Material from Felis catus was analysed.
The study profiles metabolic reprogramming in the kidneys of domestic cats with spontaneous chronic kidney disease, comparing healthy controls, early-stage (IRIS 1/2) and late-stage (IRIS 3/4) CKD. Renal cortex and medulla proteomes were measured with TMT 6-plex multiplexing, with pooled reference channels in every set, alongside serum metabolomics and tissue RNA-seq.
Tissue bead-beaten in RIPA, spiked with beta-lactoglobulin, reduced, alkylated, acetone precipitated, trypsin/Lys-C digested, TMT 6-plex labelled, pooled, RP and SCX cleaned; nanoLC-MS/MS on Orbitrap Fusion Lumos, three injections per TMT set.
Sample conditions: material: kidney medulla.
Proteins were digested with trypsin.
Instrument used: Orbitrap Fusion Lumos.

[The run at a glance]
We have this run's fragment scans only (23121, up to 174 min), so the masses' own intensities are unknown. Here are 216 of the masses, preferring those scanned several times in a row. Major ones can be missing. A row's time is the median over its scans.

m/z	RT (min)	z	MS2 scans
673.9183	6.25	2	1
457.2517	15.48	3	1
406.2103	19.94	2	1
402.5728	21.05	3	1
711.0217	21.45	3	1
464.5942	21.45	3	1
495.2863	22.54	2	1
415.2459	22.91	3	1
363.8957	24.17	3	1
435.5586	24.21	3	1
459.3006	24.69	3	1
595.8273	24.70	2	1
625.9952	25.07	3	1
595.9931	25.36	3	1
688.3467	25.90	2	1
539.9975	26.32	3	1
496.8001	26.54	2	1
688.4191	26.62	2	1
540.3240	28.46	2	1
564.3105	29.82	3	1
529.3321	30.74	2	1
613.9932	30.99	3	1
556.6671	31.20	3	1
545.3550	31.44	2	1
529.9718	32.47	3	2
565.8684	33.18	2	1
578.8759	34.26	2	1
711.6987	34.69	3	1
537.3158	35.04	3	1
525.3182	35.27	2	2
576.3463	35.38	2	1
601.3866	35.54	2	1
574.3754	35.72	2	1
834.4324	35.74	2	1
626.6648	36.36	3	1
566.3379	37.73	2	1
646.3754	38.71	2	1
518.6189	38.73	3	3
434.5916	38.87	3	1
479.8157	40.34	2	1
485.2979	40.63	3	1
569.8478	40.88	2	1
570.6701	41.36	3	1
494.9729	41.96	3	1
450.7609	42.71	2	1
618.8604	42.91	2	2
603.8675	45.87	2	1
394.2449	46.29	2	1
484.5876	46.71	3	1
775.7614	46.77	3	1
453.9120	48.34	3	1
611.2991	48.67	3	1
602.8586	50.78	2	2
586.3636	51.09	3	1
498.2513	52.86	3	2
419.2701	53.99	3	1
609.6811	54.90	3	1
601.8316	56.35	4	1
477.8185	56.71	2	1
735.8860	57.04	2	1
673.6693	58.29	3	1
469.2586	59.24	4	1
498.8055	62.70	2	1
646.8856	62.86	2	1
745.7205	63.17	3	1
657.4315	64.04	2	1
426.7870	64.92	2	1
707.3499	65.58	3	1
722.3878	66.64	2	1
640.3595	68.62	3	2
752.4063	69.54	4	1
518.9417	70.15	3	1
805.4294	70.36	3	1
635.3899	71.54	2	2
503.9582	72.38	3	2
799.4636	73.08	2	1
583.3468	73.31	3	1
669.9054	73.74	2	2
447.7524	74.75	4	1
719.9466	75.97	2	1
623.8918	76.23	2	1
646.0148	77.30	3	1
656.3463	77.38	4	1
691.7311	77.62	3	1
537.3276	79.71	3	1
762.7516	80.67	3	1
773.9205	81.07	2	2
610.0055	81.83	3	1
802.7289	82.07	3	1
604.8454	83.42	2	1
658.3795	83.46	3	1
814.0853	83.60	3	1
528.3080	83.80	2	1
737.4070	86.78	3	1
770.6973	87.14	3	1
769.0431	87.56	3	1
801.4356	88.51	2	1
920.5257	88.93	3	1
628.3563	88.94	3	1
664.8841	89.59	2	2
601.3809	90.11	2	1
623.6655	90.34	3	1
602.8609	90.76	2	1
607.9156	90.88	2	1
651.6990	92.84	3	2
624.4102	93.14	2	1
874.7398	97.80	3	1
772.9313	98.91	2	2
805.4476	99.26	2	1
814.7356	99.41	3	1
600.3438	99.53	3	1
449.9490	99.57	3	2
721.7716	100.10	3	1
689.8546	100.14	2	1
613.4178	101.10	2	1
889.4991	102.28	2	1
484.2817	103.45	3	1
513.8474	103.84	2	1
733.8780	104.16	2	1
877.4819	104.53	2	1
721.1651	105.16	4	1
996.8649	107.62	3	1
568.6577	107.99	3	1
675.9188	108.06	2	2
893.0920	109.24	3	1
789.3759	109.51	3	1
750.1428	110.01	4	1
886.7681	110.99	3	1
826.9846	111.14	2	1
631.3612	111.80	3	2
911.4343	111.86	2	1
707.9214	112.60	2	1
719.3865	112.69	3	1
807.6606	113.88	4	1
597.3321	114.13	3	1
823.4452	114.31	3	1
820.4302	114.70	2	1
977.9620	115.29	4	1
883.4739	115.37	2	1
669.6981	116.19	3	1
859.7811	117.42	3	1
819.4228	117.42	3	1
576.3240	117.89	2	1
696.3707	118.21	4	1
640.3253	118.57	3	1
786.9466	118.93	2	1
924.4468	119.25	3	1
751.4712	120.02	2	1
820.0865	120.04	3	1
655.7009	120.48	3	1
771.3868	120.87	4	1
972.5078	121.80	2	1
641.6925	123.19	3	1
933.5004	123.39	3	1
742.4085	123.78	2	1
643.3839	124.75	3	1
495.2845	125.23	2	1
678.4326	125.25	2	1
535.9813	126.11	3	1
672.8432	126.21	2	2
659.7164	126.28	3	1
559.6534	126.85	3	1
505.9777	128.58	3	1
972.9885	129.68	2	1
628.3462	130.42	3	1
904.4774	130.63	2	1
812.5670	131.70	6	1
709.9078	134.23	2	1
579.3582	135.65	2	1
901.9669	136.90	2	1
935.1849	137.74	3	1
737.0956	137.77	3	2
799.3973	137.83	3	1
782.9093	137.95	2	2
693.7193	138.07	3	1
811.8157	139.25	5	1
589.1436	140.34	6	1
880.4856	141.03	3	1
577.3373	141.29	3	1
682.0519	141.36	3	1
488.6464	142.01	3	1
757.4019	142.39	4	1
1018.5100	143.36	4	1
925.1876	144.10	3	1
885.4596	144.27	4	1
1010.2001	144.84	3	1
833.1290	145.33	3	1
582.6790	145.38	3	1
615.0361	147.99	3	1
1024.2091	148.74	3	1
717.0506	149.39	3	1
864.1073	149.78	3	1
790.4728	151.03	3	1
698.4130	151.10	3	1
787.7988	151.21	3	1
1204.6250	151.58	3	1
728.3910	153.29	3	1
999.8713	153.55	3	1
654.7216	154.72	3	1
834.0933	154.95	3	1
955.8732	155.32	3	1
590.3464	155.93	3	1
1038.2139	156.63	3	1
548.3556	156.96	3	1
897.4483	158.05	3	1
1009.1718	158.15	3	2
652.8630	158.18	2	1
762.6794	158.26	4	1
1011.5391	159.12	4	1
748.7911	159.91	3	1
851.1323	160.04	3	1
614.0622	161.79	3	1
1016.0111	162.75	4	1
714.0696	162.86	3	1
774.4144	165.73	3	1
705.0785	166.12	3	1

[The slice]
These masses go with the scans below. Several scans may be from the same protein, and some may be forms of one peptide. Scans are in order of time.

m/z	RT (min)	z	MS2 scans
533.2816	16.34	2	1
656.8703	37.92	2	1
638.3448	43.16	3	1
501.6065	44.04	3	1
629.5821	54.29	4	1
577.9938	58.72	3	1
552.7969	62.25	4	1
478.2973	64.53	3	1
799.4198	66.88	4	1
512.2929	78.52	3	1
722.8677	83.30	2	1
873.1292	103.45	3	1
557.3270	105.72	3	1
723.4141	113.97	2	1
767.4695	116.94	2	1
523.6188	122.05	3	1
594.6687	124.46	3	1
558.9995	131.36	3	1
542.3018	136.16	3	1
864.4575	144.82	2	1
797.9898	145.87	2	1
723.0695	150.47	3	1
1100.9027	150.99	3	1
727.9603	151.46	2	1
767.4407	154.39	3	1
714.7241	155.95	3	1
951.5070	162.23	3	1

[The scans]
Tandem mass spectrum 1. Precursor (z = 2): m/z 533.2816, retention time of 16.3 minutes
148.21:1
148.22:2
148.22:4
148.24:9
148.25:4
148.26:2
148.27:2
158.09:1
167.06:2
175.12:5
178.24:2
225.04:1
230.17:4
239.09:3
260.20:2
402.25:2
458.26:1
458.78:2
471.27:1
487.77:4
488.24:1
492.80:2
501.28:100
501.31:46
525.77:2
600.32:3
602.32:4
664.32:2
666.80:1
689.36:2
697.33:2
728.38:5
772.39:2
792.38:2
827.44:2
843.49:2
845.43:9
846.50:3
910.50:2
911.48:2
Proposed peptides:
#1 (+229.16)-M(+15.99)SAEQVR [90%]
Source protein: Secreted phosphoprotein 24 (SPP2, A0ABI8A913)
Assignments: y(1) 175.12; y(3) 402.25; y(5) 602.32; y(6) 689.36; b(4) 664.32; b(5) 792.38; y(1)-NH3 158.09; b(3)-CH4SO 471.27; b(4)-CH4SO 600.32; b(5)-CH4SO 728.38; b(6)-CH4SO 827.44; parent-CH4SO(2+) 501.28; tag ion 230.17

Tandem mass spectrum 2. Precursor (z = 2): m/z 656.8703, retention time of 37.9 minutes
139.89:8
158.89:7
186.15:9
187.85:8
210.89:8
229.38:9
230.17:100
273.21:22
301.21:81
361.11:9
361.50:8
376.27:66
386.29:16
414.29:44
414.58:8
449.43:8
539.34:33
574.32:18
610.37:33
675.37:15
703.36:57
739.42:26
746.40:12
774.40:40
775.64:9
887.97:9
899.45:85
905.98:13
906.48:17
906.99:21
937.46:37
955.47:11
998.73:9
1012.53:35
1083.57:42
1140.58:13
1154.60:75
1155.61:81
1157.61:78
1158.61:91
Proposed peptides:
#1 (+229.16)-AIC(+57.02)EAYK(+229.16) [99%]
Source protein: Annexin (ANXA6, A0ABI7Y8N5)
Assignments: y(1) 376.27; y(2) 539.34; y(3) 610.37; y(4) 739.42; y(5) 899.45; y(6) 1012.53; b(1) 301.21; b(2) 414.29; b(3) 574.32; b(4) 703.36; b(5) 774.40; b(6) 937.46; a(1) 273.21; a(2) 386.29; a(4) 675.37; a(5) 746.40; internal C(+57.02)EA 361.11; tag ion 230.17

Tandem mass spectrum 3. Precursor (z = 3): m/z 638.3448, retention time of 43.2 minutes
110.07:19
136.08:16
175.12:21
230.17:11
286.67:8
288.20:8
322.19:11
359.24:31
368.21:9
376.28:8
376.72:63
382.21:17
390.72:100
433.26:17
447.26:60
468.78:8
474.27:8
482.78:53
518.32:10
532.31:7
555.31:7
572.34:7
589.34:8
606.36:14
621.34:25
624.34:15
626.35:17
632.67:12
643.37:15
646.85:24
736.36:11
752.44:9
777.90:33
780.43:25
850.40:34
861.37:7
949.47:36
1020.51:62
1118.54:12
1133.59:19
Proposed peptides:
#1 (+229.16)-RGEAHLAVNDFDLAR [99%]
Source protein: peptidylprolyl isomerase (FKBP4, A0ABI7Z705)
Assignments: y(1) 175.12; y(3) 359.24; y(4) 474.27; y(5) 621.34; y(6) 736.36; y(7) 850.40; y(8) 949.47; y(9) 1020.51; y(10) 1133.59; b(3) 572.34; b(3)(2+) 286.67; b(4) 643.37; b(4)(2+) 322.19; b(5) 780.43; b(5)(2+) 390.72; b(6)(2+) 447.26; b(7)(2+) 482.78; b(8)(2+) 532.31; b(9)(2+) 589.34; b(10)(2+) 646.85; b(12)(2+) 777.90; b(3)-NH3 555.31; b(4)-NH3 626.35; b(5)-NH3(2+) 382.21; a(5) 752.44; parent-NH3(3+) 632.67; imm H 110.07; tag ion 230.17

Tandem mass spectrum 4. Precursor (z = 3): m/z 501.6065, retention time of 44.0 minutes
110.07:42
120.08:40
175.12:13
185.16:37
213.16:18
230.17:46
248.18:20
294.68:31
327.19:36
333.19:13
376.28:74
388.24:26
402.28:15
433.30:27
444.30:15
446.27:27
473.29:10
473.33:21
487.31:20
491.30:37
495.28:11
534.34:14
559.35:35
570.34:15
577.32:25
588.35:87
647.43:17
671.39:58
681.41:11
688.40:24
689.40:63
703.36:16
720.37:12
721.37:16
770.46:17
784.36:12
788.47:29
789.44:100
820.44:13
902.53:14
Proposed peptides:
#1 HTTVFESLPDK(+229.16) [75%]
Source protein: Lactotransferrin (LTF, A0ABI7ZHK1), if the peptide is right
Assignments: y(1) 376.28; y(2) 491.30; y(3) 588.35; y(3)(2+) 294.68; y(5) 788.47; y(2)-H2O 473.29; y(3)-H2O 570.34; y(5)-H2O 770.46; b(7)-H2O 784.36; imm H 110.07; imm F 120.08; tag ion 230.17

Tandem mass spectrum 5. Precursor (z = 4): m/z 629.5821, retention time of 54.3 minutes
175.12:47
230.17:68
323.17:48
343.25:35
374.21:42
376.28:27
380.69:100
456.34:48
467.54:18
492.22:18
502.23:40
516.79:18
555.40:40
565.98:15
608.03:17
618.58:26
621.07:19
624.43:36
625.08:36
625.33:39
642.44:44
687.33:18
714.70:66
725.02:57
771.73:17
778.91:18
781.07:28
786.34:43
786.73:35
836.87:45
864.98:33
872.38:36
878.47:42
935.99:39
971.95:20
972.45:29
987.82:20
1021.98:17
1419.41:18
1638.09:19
Proposed peptides:
#1 (+229.16)-ILVSLATGNREEGGEDRDQAR [90%]
Source protein: Annexin (ANXA6, A0ABI7Y8N5)
Assignments: y(1) 175.12; y(3) 374.21; y(5)(2+) 323.17; y(6)(2+) 380.69; y(9)(2+) 502.23; y(19)(3+) 687.33; y(20)(3+) 725.02; b(1) 343.25; b(2) 456.34; b(3) 555.40; b(4) 642.44; b(15)(2+) 878.47; b(16)(2+) 935.99; b(18)(3+) 714.70; b(20)(3+) 781.07; y(7)-NH3 872.38; y(14)-NH3(2+) 786.34; y(15)-NH3(2+) 836.87; y(18)-H2O(2+) 971.95; y(18)-NH3(2+) 972.45; y(19)-NH3(2+) 1021.98; b(4)-H2O 624.43; parent-H2O(4+) 625.08; parent-NH3(4+) 625.33; tag ion 230.17

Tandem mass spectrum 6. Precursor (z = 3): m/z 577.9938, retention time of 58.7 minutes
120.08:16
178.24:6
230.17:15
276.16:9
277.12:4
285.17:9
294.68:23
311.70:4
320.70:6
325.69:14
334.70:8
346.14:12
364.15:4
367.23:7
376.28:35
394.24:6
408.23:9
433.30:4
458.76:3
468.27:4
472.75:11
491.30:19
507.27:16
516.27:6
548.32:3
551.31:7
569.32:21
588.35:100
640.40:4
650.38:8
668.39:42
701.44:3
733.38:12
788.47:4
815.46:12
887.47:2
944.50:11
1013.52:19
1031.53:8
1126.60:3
Proposed peptides:
#1 (+229.16)-HTTVFESLPDK(+229.16) [99%]
Source protein: Lactotransferrin (LTF, A0ABI7ZHK1)
Assignments: y(1) 376.28; y(2) 491.30; y(3) 588.35; y(3)(2+) 294.68; y(4) 701.44; y(5) 788.47; b(1) 367.23; b(2) 468.27; b(3) 569.32; b(3)(2+) 285.17; b(4) 668.39; b(4)(2+) 334.70; b(5) 815.46; b(5)(2+) 408.23; b(6) 944.50; b(6)(2+) 472.75; b(7) 1031.53; b(7)(2+) 516.27; b(3)-H2O 551.31; b(3)-H2O(2+) 276.16; b(4)-H2O 650.38; b(4)-H2O(2+) 325.69; b(7)-H2O 1013.52; b(7)-H2O(2+) 507.27; b(8)-H2O 1126.60; a(4) 640.40; internal FE 277.12; internal FES-H2O 346.14; internal FES 364.15; imm F 120.08; tag ion 230.17

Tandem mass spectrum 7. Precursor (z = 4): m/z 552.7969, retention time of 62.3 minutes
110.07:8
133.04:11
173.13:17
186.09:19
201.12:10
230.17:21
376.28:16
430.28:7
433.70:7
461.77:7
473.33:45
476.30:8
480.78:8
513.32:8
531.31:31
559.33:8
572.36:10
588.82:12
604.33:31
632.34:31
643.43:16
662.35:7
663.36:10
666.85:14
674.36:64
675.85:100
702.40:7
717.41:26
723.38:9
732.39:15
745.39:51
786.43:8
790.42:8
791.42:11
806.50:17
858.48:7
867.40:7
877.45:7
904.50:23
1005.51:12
Proposed peptides:
#1 (+229.16)-SLEDALSSDTSGHFK(+229.16)R [99%]
Source protein: Annexin (ANXA6, A0ABI7Y8N5)
Assignments: y(6)(2+) 480.78; y(7)(2+) 531.31; y(8)(2+) 588.82; y(9)(2+) 632.34; y(10)(2+) 675.85; y(11)(2+) 732.39; b(2) 430.28; b(3) 559.33; b(4) 674.36; b(5) 745.39; b(6) 858.48; y(10)-H2O(2+) 666.85; y(11)-H2O(2+) 723.38; internal LS-CO 173.13; internal LS 201.12; imm H 110.07; tag ion 230.17

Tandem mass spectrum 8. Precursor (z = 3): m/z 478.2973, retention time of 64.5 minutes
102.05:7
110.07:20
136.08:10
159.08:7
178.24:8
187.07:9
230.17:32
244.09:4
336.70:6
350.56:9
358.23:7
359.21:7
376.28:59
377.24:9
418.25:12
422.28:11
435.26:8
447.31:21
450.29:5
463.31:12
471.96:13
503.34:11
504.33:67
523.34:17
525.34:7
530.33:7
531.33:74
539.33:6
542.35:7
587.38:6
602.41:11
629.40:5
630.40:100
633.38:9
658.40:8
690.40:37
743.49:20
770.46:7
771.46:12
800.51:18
Proposed peptides:
#1 (+229.16)-STLVLGEGAK(+229.16) [99%]
Source protein: Protein AMBP (AMBP, E1CJT2)
Assignments: y(1) 376.28; y(2) 447.31; y(3) 504.33; y(4) 633.38; y(5) 690.40; b(2) 418.25; b(3) 531.33; b(4) 630.40; b(5) 743.49; b(6) 800.51; y(5)-H2O(2+) 336.70; a(3) 503.34; a(4) 602.41; internal GE-CO 159.08; internal GE 187.07; internal GEG 244.09; imm E 102.05; tag ion 230.17

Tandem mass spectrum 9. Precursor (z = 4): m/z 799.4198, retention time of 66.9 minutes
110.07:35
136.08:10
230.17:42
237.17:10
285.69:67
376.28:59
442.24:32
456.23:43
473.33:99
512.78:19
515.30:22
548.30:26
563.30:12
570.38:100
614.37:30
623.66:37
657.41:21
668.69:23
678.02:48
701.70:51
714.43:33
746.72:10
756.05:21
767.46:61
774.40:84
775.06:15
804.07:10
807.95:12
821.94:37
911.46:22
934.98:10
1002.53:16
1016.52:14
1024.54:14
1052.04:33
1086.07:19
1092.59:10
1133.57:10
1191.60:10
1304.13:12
Proposed peptides:
#1 (+229.16)-VGEVC(+57.02)HITC(+57.02)K(+229.16)PEYAYGSAGSPPK(+229.16) [99%]
Source protein: peptidylprolyl isomerase (FKBP4, A0ABI7Z705)
Assignments: y(1) 376.28; y(2) 473.33; y(2)(2+) 237.17; y(3) 570.38; y(3)(2+) 285.69; y(4) 657.41; y(5) 714.43; y(9) 1092.59; y(16)(2+) 1086.07; b(3) 515.30; b(4) 614.37; b(5) 774.40; b(6) 911.46; b(6)(2+) 456.23; b(7) 1024.54; b(7)(2+) 512.78; b(8)(2+) 563.30; b(10)(2+) 821.94; b(10)(3+) 548.30; b(12)(2+) 934.98; b(12)(3+) 623.66; b(13)(2+) 1016.52; b(13)(3+) 678.02; b(14)(2+) 1052.04; b(14)(3+) 701.70; b(15)(2+) 1133.57; b(15)(3+) 756.05; b(16)(3+) 775.06; b(17)(3+) 804.07; y(6)-H2O 767.46; b(20)-H2O(2+) 1304.13; imm H 110.07; imm Y 136.08; tag ion 230.17

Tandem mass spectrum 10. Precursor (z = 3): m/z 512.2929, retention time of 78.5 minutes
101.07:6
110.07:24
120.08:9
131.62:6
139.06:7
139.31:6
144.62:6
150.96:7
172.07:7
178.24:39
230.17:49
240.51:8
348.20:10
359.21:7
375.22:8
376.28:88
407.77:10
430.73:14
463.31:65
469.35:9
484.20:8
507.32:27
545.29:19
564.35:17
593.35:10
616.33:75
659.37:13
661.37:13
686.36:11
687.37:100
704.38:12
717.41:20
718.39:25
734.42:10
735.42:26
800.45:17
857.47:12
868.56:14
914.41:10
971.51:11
Proposed peptides:
#1 (+229.16)-EWAALGNTSK(+229.16) [99%]
Source protein: Acyl-CoA binding domain containing 3 (ACBD3, A0ABI7WT68)
Assignments: y(1) 376.28; y(2) 463.31; y(3) 564.35; y(5) 735.42; b(1) 359.21; b(2) 545.29; b(3) 616.33; b(4) 687.37; b(5) 800.45; b(6) 857.47; b(7) 971.51; y(4)-NH3 661.37; y(5)-H2O 717.41; y(5)-NH3 718.39; a(4) 659.37; internal GN 172.07; tag ion 230.17

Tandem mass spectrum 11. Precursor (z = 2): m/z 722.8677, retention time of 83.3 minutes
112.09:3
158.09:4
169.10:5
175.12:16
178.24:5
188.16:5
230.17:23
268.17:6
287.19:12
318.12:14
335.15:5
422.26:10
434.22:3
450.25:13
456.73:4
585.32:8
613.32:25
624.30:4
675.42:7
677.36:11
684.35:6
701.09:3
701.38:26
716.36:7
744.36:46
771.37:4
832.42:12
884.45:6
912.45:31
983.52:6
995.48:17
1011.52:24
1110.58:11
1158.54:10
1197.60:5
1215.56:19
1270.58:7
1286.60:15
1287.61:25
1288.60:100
Proposed peptides:
#1 (+229.16)-GYYMPAVVC(+57.02)R [99%]
Source protein: Secreted phosphoprotein 24 (SPP2, A0ABI8A913)
Assignments: y(1) 175.12; y(2) 335.15; y(3) 434.22; y(6) 701.38; y(7) 832.42; y(8) 995.48; y(9) 1158.54; b(1) 287.19; b(2) 450.25; b(3) 613.32; b(4) 744.36; b(6) 912.45; b(7) 1011.52; b(8) 1110.58; y(1)-NH3 158.09; y(2)-NH3 318.12; y(6)-NH3 684.35; a(2) 422.26; a(3) 585.32; a(4) 716.36; a(6) 884.45; a(7) 983.52; internal PA 169.10; internal PAV 268.17; imm R-NH3 112.09; tag ion 230.17

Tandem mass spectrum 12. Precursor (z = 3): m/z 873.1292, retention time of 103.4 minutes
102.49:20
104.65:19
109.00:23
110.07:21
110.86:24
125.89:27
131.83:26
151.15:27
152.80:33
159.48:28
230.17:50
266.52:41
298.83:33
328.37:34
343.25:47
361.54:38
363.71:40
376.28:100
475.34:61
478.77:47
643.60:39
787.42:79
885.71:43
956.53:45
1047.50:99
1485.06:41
Proposed peptides:
#1 (+229.16)-LSNENMEITSALQSEQHVK(+229.16) with an M+1 precursor [90%]
Source protein: Golgin subfamily A conserved domain-containing protein (A0ABI8ADE8)
Assignments: y(1) 376.28; y(2) 475.34; y(6) 956.53; y(6)(2+) 478.77; b(1) 343.25; b(5) 787.42; b(7) 1047.50; imm H 110.07; tag ion 230.17

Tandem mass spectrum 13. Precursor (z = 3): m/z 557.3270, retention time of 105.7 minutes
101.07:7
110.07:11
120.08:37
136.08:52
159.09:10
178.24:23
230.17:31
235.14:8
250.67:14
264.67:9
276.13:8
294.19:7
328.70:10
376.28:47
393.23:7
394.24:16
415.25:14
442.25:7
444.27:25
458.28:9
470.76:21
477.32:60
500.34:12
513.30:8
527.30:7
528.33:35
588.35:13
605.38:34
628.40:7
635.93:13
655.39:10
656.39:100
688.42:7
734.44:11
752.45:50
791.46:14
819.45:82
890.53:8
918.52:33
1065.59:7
Proposed peptides:
#1 (+229.16)-QGIQYVFQTK(+229.16) [99%]
Source protein: Alanine--glyoxylate aminotransferase (AGXT, P41689)
Assignments: y(1) 376.28; y(2) 477.32; y(3) 605.38; y(4) 752.45; b(2) 415.25; b(3) 528.33; b(4) 656.39; b(5) 819.45; b(6) 918.52; b(7) 1065.59; y(3)-NH3 588.35; y(3)-H2O(2+) 294.19; y(4)-H2O 734.44; a(3) 500.34; a(4) 628.40; a(5) 791.46; a(6) 890.53; internal FQ 276.13; imm Q 101.07; imm F 120.08; imm Y 136.08; tag ion 230.17

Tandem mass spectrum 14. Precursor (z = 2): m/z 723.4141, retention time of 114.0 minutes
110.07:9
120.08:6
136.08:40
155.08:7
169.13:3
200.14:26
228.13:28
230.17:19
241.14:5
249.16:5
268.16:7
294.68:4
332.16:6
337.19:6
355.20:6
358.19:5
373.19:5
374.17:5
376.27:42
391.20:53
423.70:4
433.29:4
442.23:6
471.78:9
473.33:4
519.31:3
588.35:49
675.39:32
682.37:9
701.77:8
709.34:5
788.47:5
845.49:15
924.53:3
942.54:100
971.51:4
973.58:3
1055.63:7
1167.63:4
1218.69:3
Proposed peptides:
#1 NLYLPGLSPDK(+229.16) [99%]
Source protein: Secreted phosphoprotein 24 (SPP2, A0ABI8A913)
Assignments: y(1) 376.27; y(3) 588.35; y(4) 675.39; y(5) 788.47; y(6) 845.49; y(7) 942.54; y(7)(2+) 471.78; y(8) 1055.63; y(9) 1218.69; b(2) 228.13; b(3) 391.20; y(7)-H2O 924.53; y(8)-H2O(2+) 519.31; b(3)-H2O 373.19; b(3)-NH3 374.17; a(2) 200.14; internal PG 155.08; internal LPG 268.16; internal PGLS 355.20; imm Y 136.08; tag ion 230.17

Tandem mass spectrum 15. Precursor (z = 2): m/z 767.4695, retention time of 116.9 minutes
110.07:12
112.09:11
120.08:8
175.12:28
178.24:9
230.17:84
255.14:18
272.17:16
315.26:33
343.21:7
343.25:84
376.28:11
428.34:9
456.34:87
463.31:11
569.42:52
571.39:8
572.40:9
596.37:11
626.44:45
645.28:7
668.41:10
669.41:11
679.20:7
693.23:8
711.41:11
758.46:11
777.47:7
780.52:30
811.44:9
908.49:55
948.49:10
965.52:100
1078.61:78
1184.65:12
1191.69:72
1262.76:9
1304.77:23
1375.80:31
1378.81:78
Proposed peptides:
#1 (+229.16)-LLLGPGPSNLAPR [99%]
Source protein: Alanine--glyoxylate aminotransferase (AGXT, P41689)
Assignments: y(1) 175.12; y(2) 272.17; y(3) 343.21; y(8) 811.44; y(9) 908.49; y(10) 965.52; y(11) 1078.61; y(12) 1191.69; b(1) 343.25; b(2) 456.34; b(3) 569.42; b(4) 626.44; b(6) 780.52; b(11) 1262.76; y(2)-NH3 255.14; y(10)-NH3 948.49; a(1) 315.26; a(2) 428.34; parent-H2O(2+) 758.46; imm R-NH3 112.09; tag ion 230.17

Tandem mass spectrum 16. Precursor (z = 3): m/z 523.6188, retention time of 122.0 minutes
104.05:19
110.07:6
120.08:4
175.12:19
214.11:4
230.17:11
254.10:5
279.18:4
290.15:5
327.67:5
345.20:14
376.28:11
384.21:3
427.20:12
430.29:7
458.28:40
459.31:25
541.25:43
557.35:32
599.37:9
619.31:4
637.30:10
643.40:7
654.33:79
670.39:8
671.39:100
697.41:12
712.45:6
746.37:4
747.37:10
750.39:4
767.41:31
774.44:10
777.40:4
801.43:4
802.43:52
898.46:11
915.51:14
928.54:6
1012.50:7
Proposed peptides:
#1 (+229.16)-DIVNMLLNHDR [99%]
Source protein: Alpha-1,4 glucan phosphorylase (PYGL, A0ABI7VWS2)
Assignments: y(1) 175.12; y(2) 290.15; y(3) 427.20; y(3)(2+) 214.11; y(4) 541.25; y(5) 654.33; y(5)(2+) 327.67; y(6) 767.41; y(6)(2+) 384.21; y(7) 898.46; y(8) 1012.50; b(1) 345.20; b(2) 458.28; b(3) 557.35; b(4) 671.39; b(5) 802.43; b(6) 915.51; y(5)-NH3 637.30; y(6)-NH3 750.39; a(2) 430.29; a(4) 643.40; a(5) 774.44; imm M 104.05; imm H 110.07; tag ion 230.17

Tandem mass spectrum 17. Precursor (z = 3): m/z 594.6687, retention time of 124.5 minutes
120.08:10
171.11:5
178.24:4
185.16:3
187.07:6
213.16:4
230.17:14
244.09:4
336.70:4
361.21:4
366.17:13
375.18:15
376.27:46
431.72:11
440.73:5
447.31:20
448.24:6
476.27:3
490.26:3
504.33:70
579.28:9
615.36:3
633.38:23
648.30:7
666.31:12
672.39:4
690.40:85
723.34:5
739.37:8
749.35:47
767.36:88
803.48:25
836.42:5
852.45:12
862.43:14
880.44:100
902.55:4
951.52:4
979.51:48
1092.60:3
Compared with scan 8, the neutral mass is about 349.11 Da heavier. Recurring here: that scan's y(1), y(2), y(3), y(4) and y(5). Moved by the same mass: that scan's b(2) to 767.36 (b(5) here), b(3) to 880.44 (b(6) here), b(4) to 979.51 (b(7) here), b(5) to 1092.60 (b(8) here).
Proposed peptides:
#1 (+229.16)-MSMSTLVLGEGAK(+229.16) [99%]
Source protein: Protein AMBP (AMBP, E1CJT2)
Assignments: y(1) 376.27; y(2) 447.31; y(3) 504.33; y(4) 633.38; y(5) 690.40; y(6) 803.48; y(7) 902.55; b(1) 361.21; b(2) 448.24; b(3) 579.28; b(4) 666.31; b(5) 767.36; b(6) 880.44; b(7) 979.51; b(8) 1092.60; y(4)-H2O 615.36; y(5)-H2O 672.39; y(5)-H2O(2+) 336.70; b(4)-H2O 648.30; b(5)-H2O 749.35; b(6)-H2O 862.43; a(5) 739.37; a(6) 852.45; a(7) 951.52; internal LG 171.11; internal LV-CO 185.16; internal GE 187.07; internal LV 213.16; internal GEG 244.09; tag ion 230.17

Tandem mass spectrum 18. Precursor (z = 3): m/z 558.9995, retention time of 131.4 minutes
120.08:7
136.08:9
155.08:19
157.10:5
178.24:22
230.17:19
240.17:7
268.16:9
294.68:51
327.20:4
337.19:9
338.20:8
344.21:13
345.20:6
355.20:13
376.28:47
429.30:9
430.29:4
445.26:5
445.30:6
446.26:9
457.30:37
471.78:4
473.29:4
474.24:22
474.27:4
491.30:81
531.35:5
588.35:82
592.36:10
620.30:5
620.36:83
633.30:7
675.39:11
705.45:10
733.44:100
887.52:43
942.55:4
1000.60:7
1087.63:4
Against scan 14, this peptide measures about 229.16 Da heavier. Shared peaks include scan 14's y(1), y(3), y(4), y(7) and y(7)(2+). Shifted by that mass: that scan's b(2) to 457.30, b(3) to 620.36.
Proposed peptides:
#1 (+229.16)-NLYLPGLSPDK(+229.16) [99%]
Source protein: Secreted phosphoprotein 24 (SPP2, A0ABI8A913)
Assignments: y(1) 376.28; y(2) 491.30; y(3) 588.35; y(3)(2+) 294.68; y(4) 675.39; y(4)(2+) 338.20; y(7) 942.55; y(7)(2+) 471.78; b(1) 344.21; b(2) 457.30; b(3) 620.36; b(4) 733.44; b(6) 887.52; b(7) 1000.60; b(8) 1087.63; y(2)-H2O 473.29; y(2)-NH3 474.27; a(2) 429.30; a(3) 592.36; a(4) 705.45; internal PG 155.08; internal LPG 268.16; internal PGLS 355.20; imm Y 136.08; tag ion 230.17

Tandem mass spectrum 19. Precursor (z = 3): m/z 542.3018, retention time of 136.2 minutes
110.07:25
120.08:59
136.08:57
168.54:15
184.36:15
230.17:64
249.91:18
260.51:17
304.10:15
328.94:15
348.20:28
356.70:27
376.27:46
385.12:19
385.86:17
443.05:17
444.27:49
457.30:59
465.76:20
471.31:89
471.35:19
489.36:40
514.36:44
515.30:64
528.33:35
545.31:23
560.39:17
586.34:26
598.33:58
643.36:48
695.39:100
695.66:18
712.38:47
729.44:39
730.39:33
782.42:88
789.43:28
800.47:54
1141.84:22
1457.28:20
Proposed peptides:
#1 (+229.16)-VN(+0.98)AQSLSPYLFR [98%]
Source protein: Secreted phosphoprotein 24 (SPP2, A0ABI8A913)
Assignments: y(4) 598.33; y(5) 695.39; y(5)(2+) 348.20; y(6) 782.42; b(2) 444.27; b(3) 515.30; b(4) 643.36; b(5) 730.39; b(5)-H2O 712.38; imm F 120.08; imm Y 136.08; tag ion 230.17

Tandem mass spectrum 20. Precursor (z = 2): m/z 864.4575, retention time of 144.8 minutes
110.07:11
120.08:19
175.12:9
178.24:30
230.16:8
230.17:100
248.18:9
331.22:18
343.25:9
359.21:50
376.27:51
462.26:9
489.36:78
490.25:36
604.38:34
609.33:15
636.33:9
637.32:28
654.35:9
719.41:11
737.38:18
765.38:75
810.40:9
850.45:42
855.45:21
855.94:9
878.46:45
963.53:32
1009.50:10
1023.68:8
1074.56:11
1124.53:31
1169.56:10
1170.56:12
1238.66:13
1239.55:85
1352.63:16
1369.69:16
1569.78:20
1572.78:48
Proposed peptides:
#1 (+229.16)-EMFQIMDDIK(+229.16) [99%]
Source protein: Alanine--glyoxylate aminotransferase (AGXT, P41689)
Assignments: y(1) 376.27; y(2) 489.36; y(3) 604.38; y(4) 719.41; y(5) 850.45; y(6) 963.53; y(8) 1238.66; y(9) 1369.69; b(1) 359.21; b(2) 490.25; b(3) 637.32; b(4) 765.38; b(5) 878.46; b(6) 1009.50; b(7) 1124.53; b(8) 1239.55; b(9) 1352.63; y(7)-NH3 1074.56; a(1) 331.22; a(2) 462.26; a(3) 609.33; a(4) 737.38; parent-H2O(2+) 855.45; parent-NH3(2+) 855.94; imm F 120.08; tag ion 230.17

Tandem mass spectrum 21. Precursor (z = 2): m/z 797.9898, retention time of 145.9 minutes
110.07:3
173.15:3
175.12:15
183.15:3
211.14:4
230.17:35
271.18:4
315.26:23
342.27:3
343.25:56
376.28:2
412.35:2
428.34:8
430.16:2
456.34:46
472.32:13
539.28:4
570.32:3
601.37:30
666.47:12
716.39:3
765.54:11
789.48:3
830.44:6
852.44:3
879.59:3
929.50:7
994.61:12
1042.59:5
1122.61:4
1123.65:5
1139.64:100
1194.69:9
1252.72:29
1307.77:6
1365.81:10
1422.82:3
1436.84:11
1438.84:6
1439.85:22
Proposed peptides:
#1 (+229.16)-LLPLVNDEALIR [99%]
Source protein: Alpha-1,4 glucan phosphorylase (PYGL, A0ABI7VWS2)
Assignments: y(1) 175.12; y(4) 472.32; y(5) 601.37; y(6) 716.39; y(7) 830.44; y(8) 929.50; y(9) 1042.59; y(10) 1139.64; y(10)(2+) 570.32; y(11) 1252.72; b(1) 343.25; b(2) 456.34; b(4) 666.47; b(5) 765.54; b(6) 879.59; b(7) 994.61; b(8) 1123.65; b(9) 1194.69; b(10) 1307.77; y(2)-NH3 271.18; y(10)-NH3 1122.61; a(1) 315.26; a(2) 428.34; parent-NH3(2+) 789.48; internal LP-CO 183.15; internal LP 211.14; internal NDEA 430.16; internal PLVND 539.28; tag ion 230.17

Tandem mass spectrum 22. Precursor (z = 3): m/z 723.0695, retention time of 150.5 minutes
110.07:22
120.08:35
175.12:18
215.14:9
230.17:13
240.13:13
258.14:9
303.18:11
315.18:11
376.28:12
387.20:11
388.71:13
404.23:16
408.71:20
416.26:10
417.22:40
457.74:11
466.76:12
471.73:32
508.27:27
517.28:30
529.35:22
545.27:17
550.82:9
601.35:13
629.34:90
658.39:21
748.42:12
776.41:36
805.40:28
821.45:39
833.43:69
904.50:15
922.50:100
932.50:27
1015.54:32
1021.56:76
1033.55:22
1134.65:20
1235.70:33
Proposed peptides:
#1 (+229.16)-SSPQFGVTLVTYELLQR [99%]
Source protein: EF-hand domain-containing protein (SLC25A12, A0ABI7Z8B5)
Assignments: y(1) 175.12; y(2) 303.18; y(3) 416.26; y(4) 529.35; y(5) 658.39; y(6) 821.45; y(7) 922.50; y(8) 1021.56; y(9) 1134.65; y(10) 1235.70; b(2) 404.23; b(4) 629.34; b(5) 776.41; b(6) 833.43; b(7) 932.50; b(8) 1033.55; b(8)-H2O 1015.54; a(4) 601.35; a(5) 748.42; a(7) 904.50; internal TL 215.14; internal GVT-H2O 240.13; internal GVT 258.14; imm F 120.08; tag ion 230.17

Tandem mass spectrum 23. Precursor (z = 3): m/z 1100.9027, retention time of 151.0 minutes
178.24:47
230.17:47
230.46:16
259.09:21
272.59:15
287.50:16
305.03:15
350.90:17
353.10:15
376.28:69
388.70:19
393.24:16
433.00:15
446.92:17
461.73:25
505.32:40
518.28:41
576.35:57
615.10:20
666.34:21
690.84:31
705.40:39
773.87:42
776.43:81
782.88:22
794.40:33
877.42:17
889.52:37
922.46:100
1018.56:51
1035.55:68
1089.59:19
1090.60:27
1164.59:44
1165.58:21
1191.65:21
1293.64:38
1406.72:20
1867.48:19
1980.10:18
Proposed peptides:
#1 (+229.16)-YWSQQIEESTTVITSQTAEIAEAEK(+229.16) [99%]
Source protein: IF rod domain-containing protein (KRT18, A0ABI8AM73)
Assignments: y(1) 376.28; y(2) 505.32; y(3) 576.35; y(4) 705.40; y(5) 776.43; y(6) 889.52; y(7) 1018.56; y(8) 1089.59; b(1) 393.24; b(3) 666.34; b(4) 794.40; b(5) 922.46; b(6) 1035.55; b(7) 1164.59; b(8) 1293.64; internal EE 259.09; tag ion 230.17

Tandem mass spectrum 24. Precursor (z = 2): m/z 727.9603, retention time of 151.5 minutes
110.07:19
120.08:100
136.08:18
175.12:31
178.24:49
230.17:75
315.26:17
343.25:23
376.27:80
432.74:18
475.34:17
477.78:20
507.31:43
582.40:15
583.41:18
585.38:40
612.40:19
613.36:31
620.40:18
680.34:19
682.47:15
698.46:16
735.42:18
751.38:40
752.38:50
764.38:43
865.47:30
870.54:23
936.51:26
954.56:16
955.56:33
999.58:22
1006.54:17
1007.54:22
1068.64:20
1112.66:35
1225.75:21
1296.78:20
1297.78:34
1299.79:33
Proposed peptides:
#1 (+229.16)-LLELQELVLR [99%]
Source protein: Golgin subfamily A conserved domain-containing protein (A0ABI8ADE8)
Assignments: y(1) 175.12; y(7) 870.54; y(8) 999.58; y(9) 1112.66; b(1) 343.25; b(3) 585.38; b(4) 698.46; b(6) 955.56; b(7) 1068.64; a(1) 315.26; tag ion 230.17

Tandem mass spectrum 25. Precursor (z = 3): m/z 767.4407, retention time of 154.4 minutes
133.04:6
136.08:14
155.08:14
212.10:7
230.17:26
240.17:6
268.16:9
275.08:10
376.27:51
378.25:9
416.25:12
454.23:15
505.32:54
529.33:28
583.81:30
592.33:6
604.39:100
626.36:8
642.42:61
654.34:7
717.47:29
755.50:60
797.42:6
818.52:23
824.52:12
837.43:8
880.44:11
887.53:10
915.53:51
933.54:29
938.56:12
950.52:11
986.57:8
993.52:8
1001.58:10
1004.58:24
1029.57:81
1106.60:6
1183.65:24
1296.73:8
Proposed peptides:
#1 (+229.16)-WLLLC(+57.02)NPGLADTIVEK(+229.16) [99%]
Source protein: Alpha-1,4 glucan phosphorylase (PYGL, A0ABI7VWS2)
Assignments: y(1) 376.27; y(2) 505.32; y(3) 604.39; y(4) 717.47; y(5) 818.52; y(6) 933.54; y(7) 1004.58; b(1) 416.25; b(2) 529.33; b(3) 642.42; b(4) 755.50; b(5) 915.53; b(6) 1029.57; b(8) 1183.65; b(9) 1296.73; y(7)-H2O 986.57; a(5) 887.53; a(6) 1001.58; internal PG 155.08; internal NP 212.10; internal PGL 268.16; internal C(+57.02)N 275.08; internal PGLAD 454.23; imm C(cam) 133.04; tag ion 230.17

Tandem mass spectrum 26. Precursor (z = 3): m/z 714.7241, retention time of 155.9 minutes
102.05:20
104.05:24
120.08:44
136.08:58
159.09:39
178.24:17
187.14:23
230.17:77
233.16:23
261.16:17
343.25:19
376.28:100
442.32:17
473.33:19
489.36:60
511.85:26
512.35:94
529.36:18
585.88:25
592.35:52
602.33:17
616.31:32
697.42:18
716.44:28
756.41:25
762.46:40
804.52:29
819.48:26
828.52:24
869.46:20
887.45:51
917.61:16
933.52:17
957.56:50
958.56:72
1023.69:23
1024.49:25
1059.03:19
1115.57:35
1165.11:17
Proposed peptides:
#1 (+229.16)-IVSWLEMEYGLSEK(+229.16) [99%]
Source protein: peptidylprolyl isomerase (FKBP5, A0ABI7ZQD1)
Assignments: y(1) 376.28; y(3) 592.35; y(5) 762.46; b(1) 343.25; b(2) 442.32; b(3) 529.36; b(5) 828.52; b(6) 957.56; b(4)-H2O 697.42; imm E 102.05; imm M 104.05; imm Y 136.08; imm W 159.09; tag ion 230.17

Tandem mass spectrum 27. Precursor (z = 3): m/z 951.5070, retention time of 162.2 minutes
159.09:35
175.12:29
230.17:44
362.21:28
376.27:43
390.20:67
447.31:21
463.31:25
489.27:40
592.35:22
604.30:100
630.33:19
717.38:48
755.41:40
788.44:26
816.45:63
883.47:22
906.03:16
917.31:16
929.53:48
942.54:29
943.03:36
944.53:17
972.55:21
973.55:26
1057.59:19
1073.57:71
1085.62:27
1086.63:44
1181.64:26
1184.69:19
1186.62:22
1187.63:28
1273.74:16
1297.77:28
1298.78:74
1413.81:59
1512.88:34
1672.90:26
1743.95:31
Proposed peptides:
#1 (+229.16)-TLEQSVGEWLEAVGLQQYESK(+229.16) [90%]
Source protein: Ankyrin repeat and sterile alpha motif domain containing 1A (ANKS1A, A0ABI8A7W1)
Assignments: y(1) 376.27; y(2) 463.31; y(3) 592.35; y(4) 755.41; y(5) 883.47; y(8) 1181.64; b(5) 788.44; b(7) 944.53; b(8) 1073.57; imm W 159.09; tag ion 230.17

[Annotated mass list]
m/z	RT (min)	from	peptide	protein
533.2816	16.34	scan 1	(+229.16)-M(+15.99)SAEQVR	SPP2
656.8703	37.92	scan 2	(+229.16)-AIC(+57.02)EAYK(+229.16)	ANXA6
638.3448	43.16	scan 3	(+229.16)-RGEAHLAVNDFDLAR	FKBP4
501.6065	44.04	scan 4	HTTVFESLPDK(+229.16) (uncertain)	LTF, if the peptide is right
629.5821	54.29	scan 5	(+229.16)-ILVSLATGNREEGGEDRDQAR	ANXA6
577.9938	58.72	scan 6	(+229.16)-HTTVFESLPDK(+229.16)	LTF
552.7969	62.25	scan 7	(+229.16)-SLEDALSSDTSGHFK(+229.16)R	ANXA6
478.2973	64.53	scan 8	(+229.16)-STLVLGEGAK(+229.16)	AMBP
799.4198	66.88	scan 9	(+229.16)-VGEVC(+57.02)HITC(+57.02)K(+229.16)PEYAYGSAGSPPK(+229.16)	FKBP4
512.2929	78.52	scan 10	(+229.16)-EWAALGNTSK(+229.16)	ACBD3
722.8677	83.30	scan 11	(+229.16)-GYYMPAVVC(+57.02)R	SPP2
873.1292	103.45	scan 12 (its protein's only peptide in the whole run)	(+229.16)-LSNENMEITSALQSEQHVK(+229.16) with an M+1 precursor	Golgin subfamily A conserved domain-containing protein (A0ABI8ADE8) (rests on one peptide)
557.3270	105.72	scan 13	(+229.16)-QGIQYVFQTK(+229.16)	AGXT
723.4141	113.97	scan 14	NLYLPGLSPDK(+229.16)	SPP2
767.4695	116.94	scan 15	(+229.16)-LLLGPGPSNLAPR	AGXT
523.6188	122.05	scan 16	(+229.16)-DIVNMLLNHDR	PYGL
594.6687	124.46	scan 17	(+229.16)-MSMSTLVLGEGAK(+229.16)	AMBP
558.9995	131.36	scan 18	(+229.16)-NLYLPGLSPDK(+229.16)	SPP2
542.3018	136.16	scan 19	(+229.16)-VN(+0.98)AQSLSPYLFR	SPP2
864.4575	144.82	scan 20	(+229.16)-EMFQIMDDIK(+229.16)	AGXT
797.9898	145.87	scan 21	(+229.16)-LLPLVNDEALIR	PYGL
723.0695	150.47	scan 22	(+229.16)-SSPQFGVTLVTYELLQR	SLC25A12
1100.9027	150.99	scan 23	(+229.16)-YWSQQIEESTTVITSQTAEIAEAEK(+229.16)	KRT18
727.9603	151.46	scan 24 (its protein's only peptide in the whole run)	(+229.16)-LLELQELVLR	Golgin subfamily A conserved domain-containing protein (A0ABI8ADE8) (rests on one peptide)
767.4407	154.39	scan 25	(+229.16)-WLLLC(+57.02)NPGLADTIVEK(+229.16)	PYGL
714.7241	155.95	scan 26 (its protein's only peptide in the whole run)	(+229.16)-IVSWLEMEYGLSEK(+229.16)	FKBP5 (rests on one peptide)
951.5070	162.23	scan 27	(+229.16)-TLEQSVGEWLEAVGLQQYESK(+229.16)	ANKS1A

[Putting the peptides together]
- Scans 1, 11, 14, 18 and 19: 4 peptides of Secreted phosphoprotein 24 (SPP2, A0ABI8A913). These scans cover residues 85-96, 142-151, 156-162 and 195-205 of its 243 residues.
- Scans 2, 5 and 7: 3 peptides of Annexin (ANXA6, A0ABI7Y8N5). These scans cover residues 539-545 and 551-587 of its 734 residues.
- Scans 3 and 9: 2 peptides of peptidylprolyl isomerase (FKBP4, A0ABI7Z705). These scans cover residues 99-121 and 359-373 of its 464 residues.
- Scans 8 and 17: 2 peptides of Protein AMBP (AMBP, E1CJT2). These scans cover residues 63-75 of its 352 residues.
- Scans 12 and 24: 2 peptides of Golgin subfamily A conserved domain-containing protein (A0ABI8ADE8). These scans cover residues 582-600 and 891-900 of its 1014 residues.
- Scans 13, 15 and 20: 3 peptides of Alanine--glyoxylate aminotransferase (AGXT, P41689). These scans cover residues 46-58 and 74-93 of its 414 residues.
- Scans 16, 21 and 25: 3 peptides of Alpha-1,4 glucan phosphorylase (PYGL, A0ABI7VWS2). These scans cover residues 522-537, 552-563 and 791-801 of its 873 residues.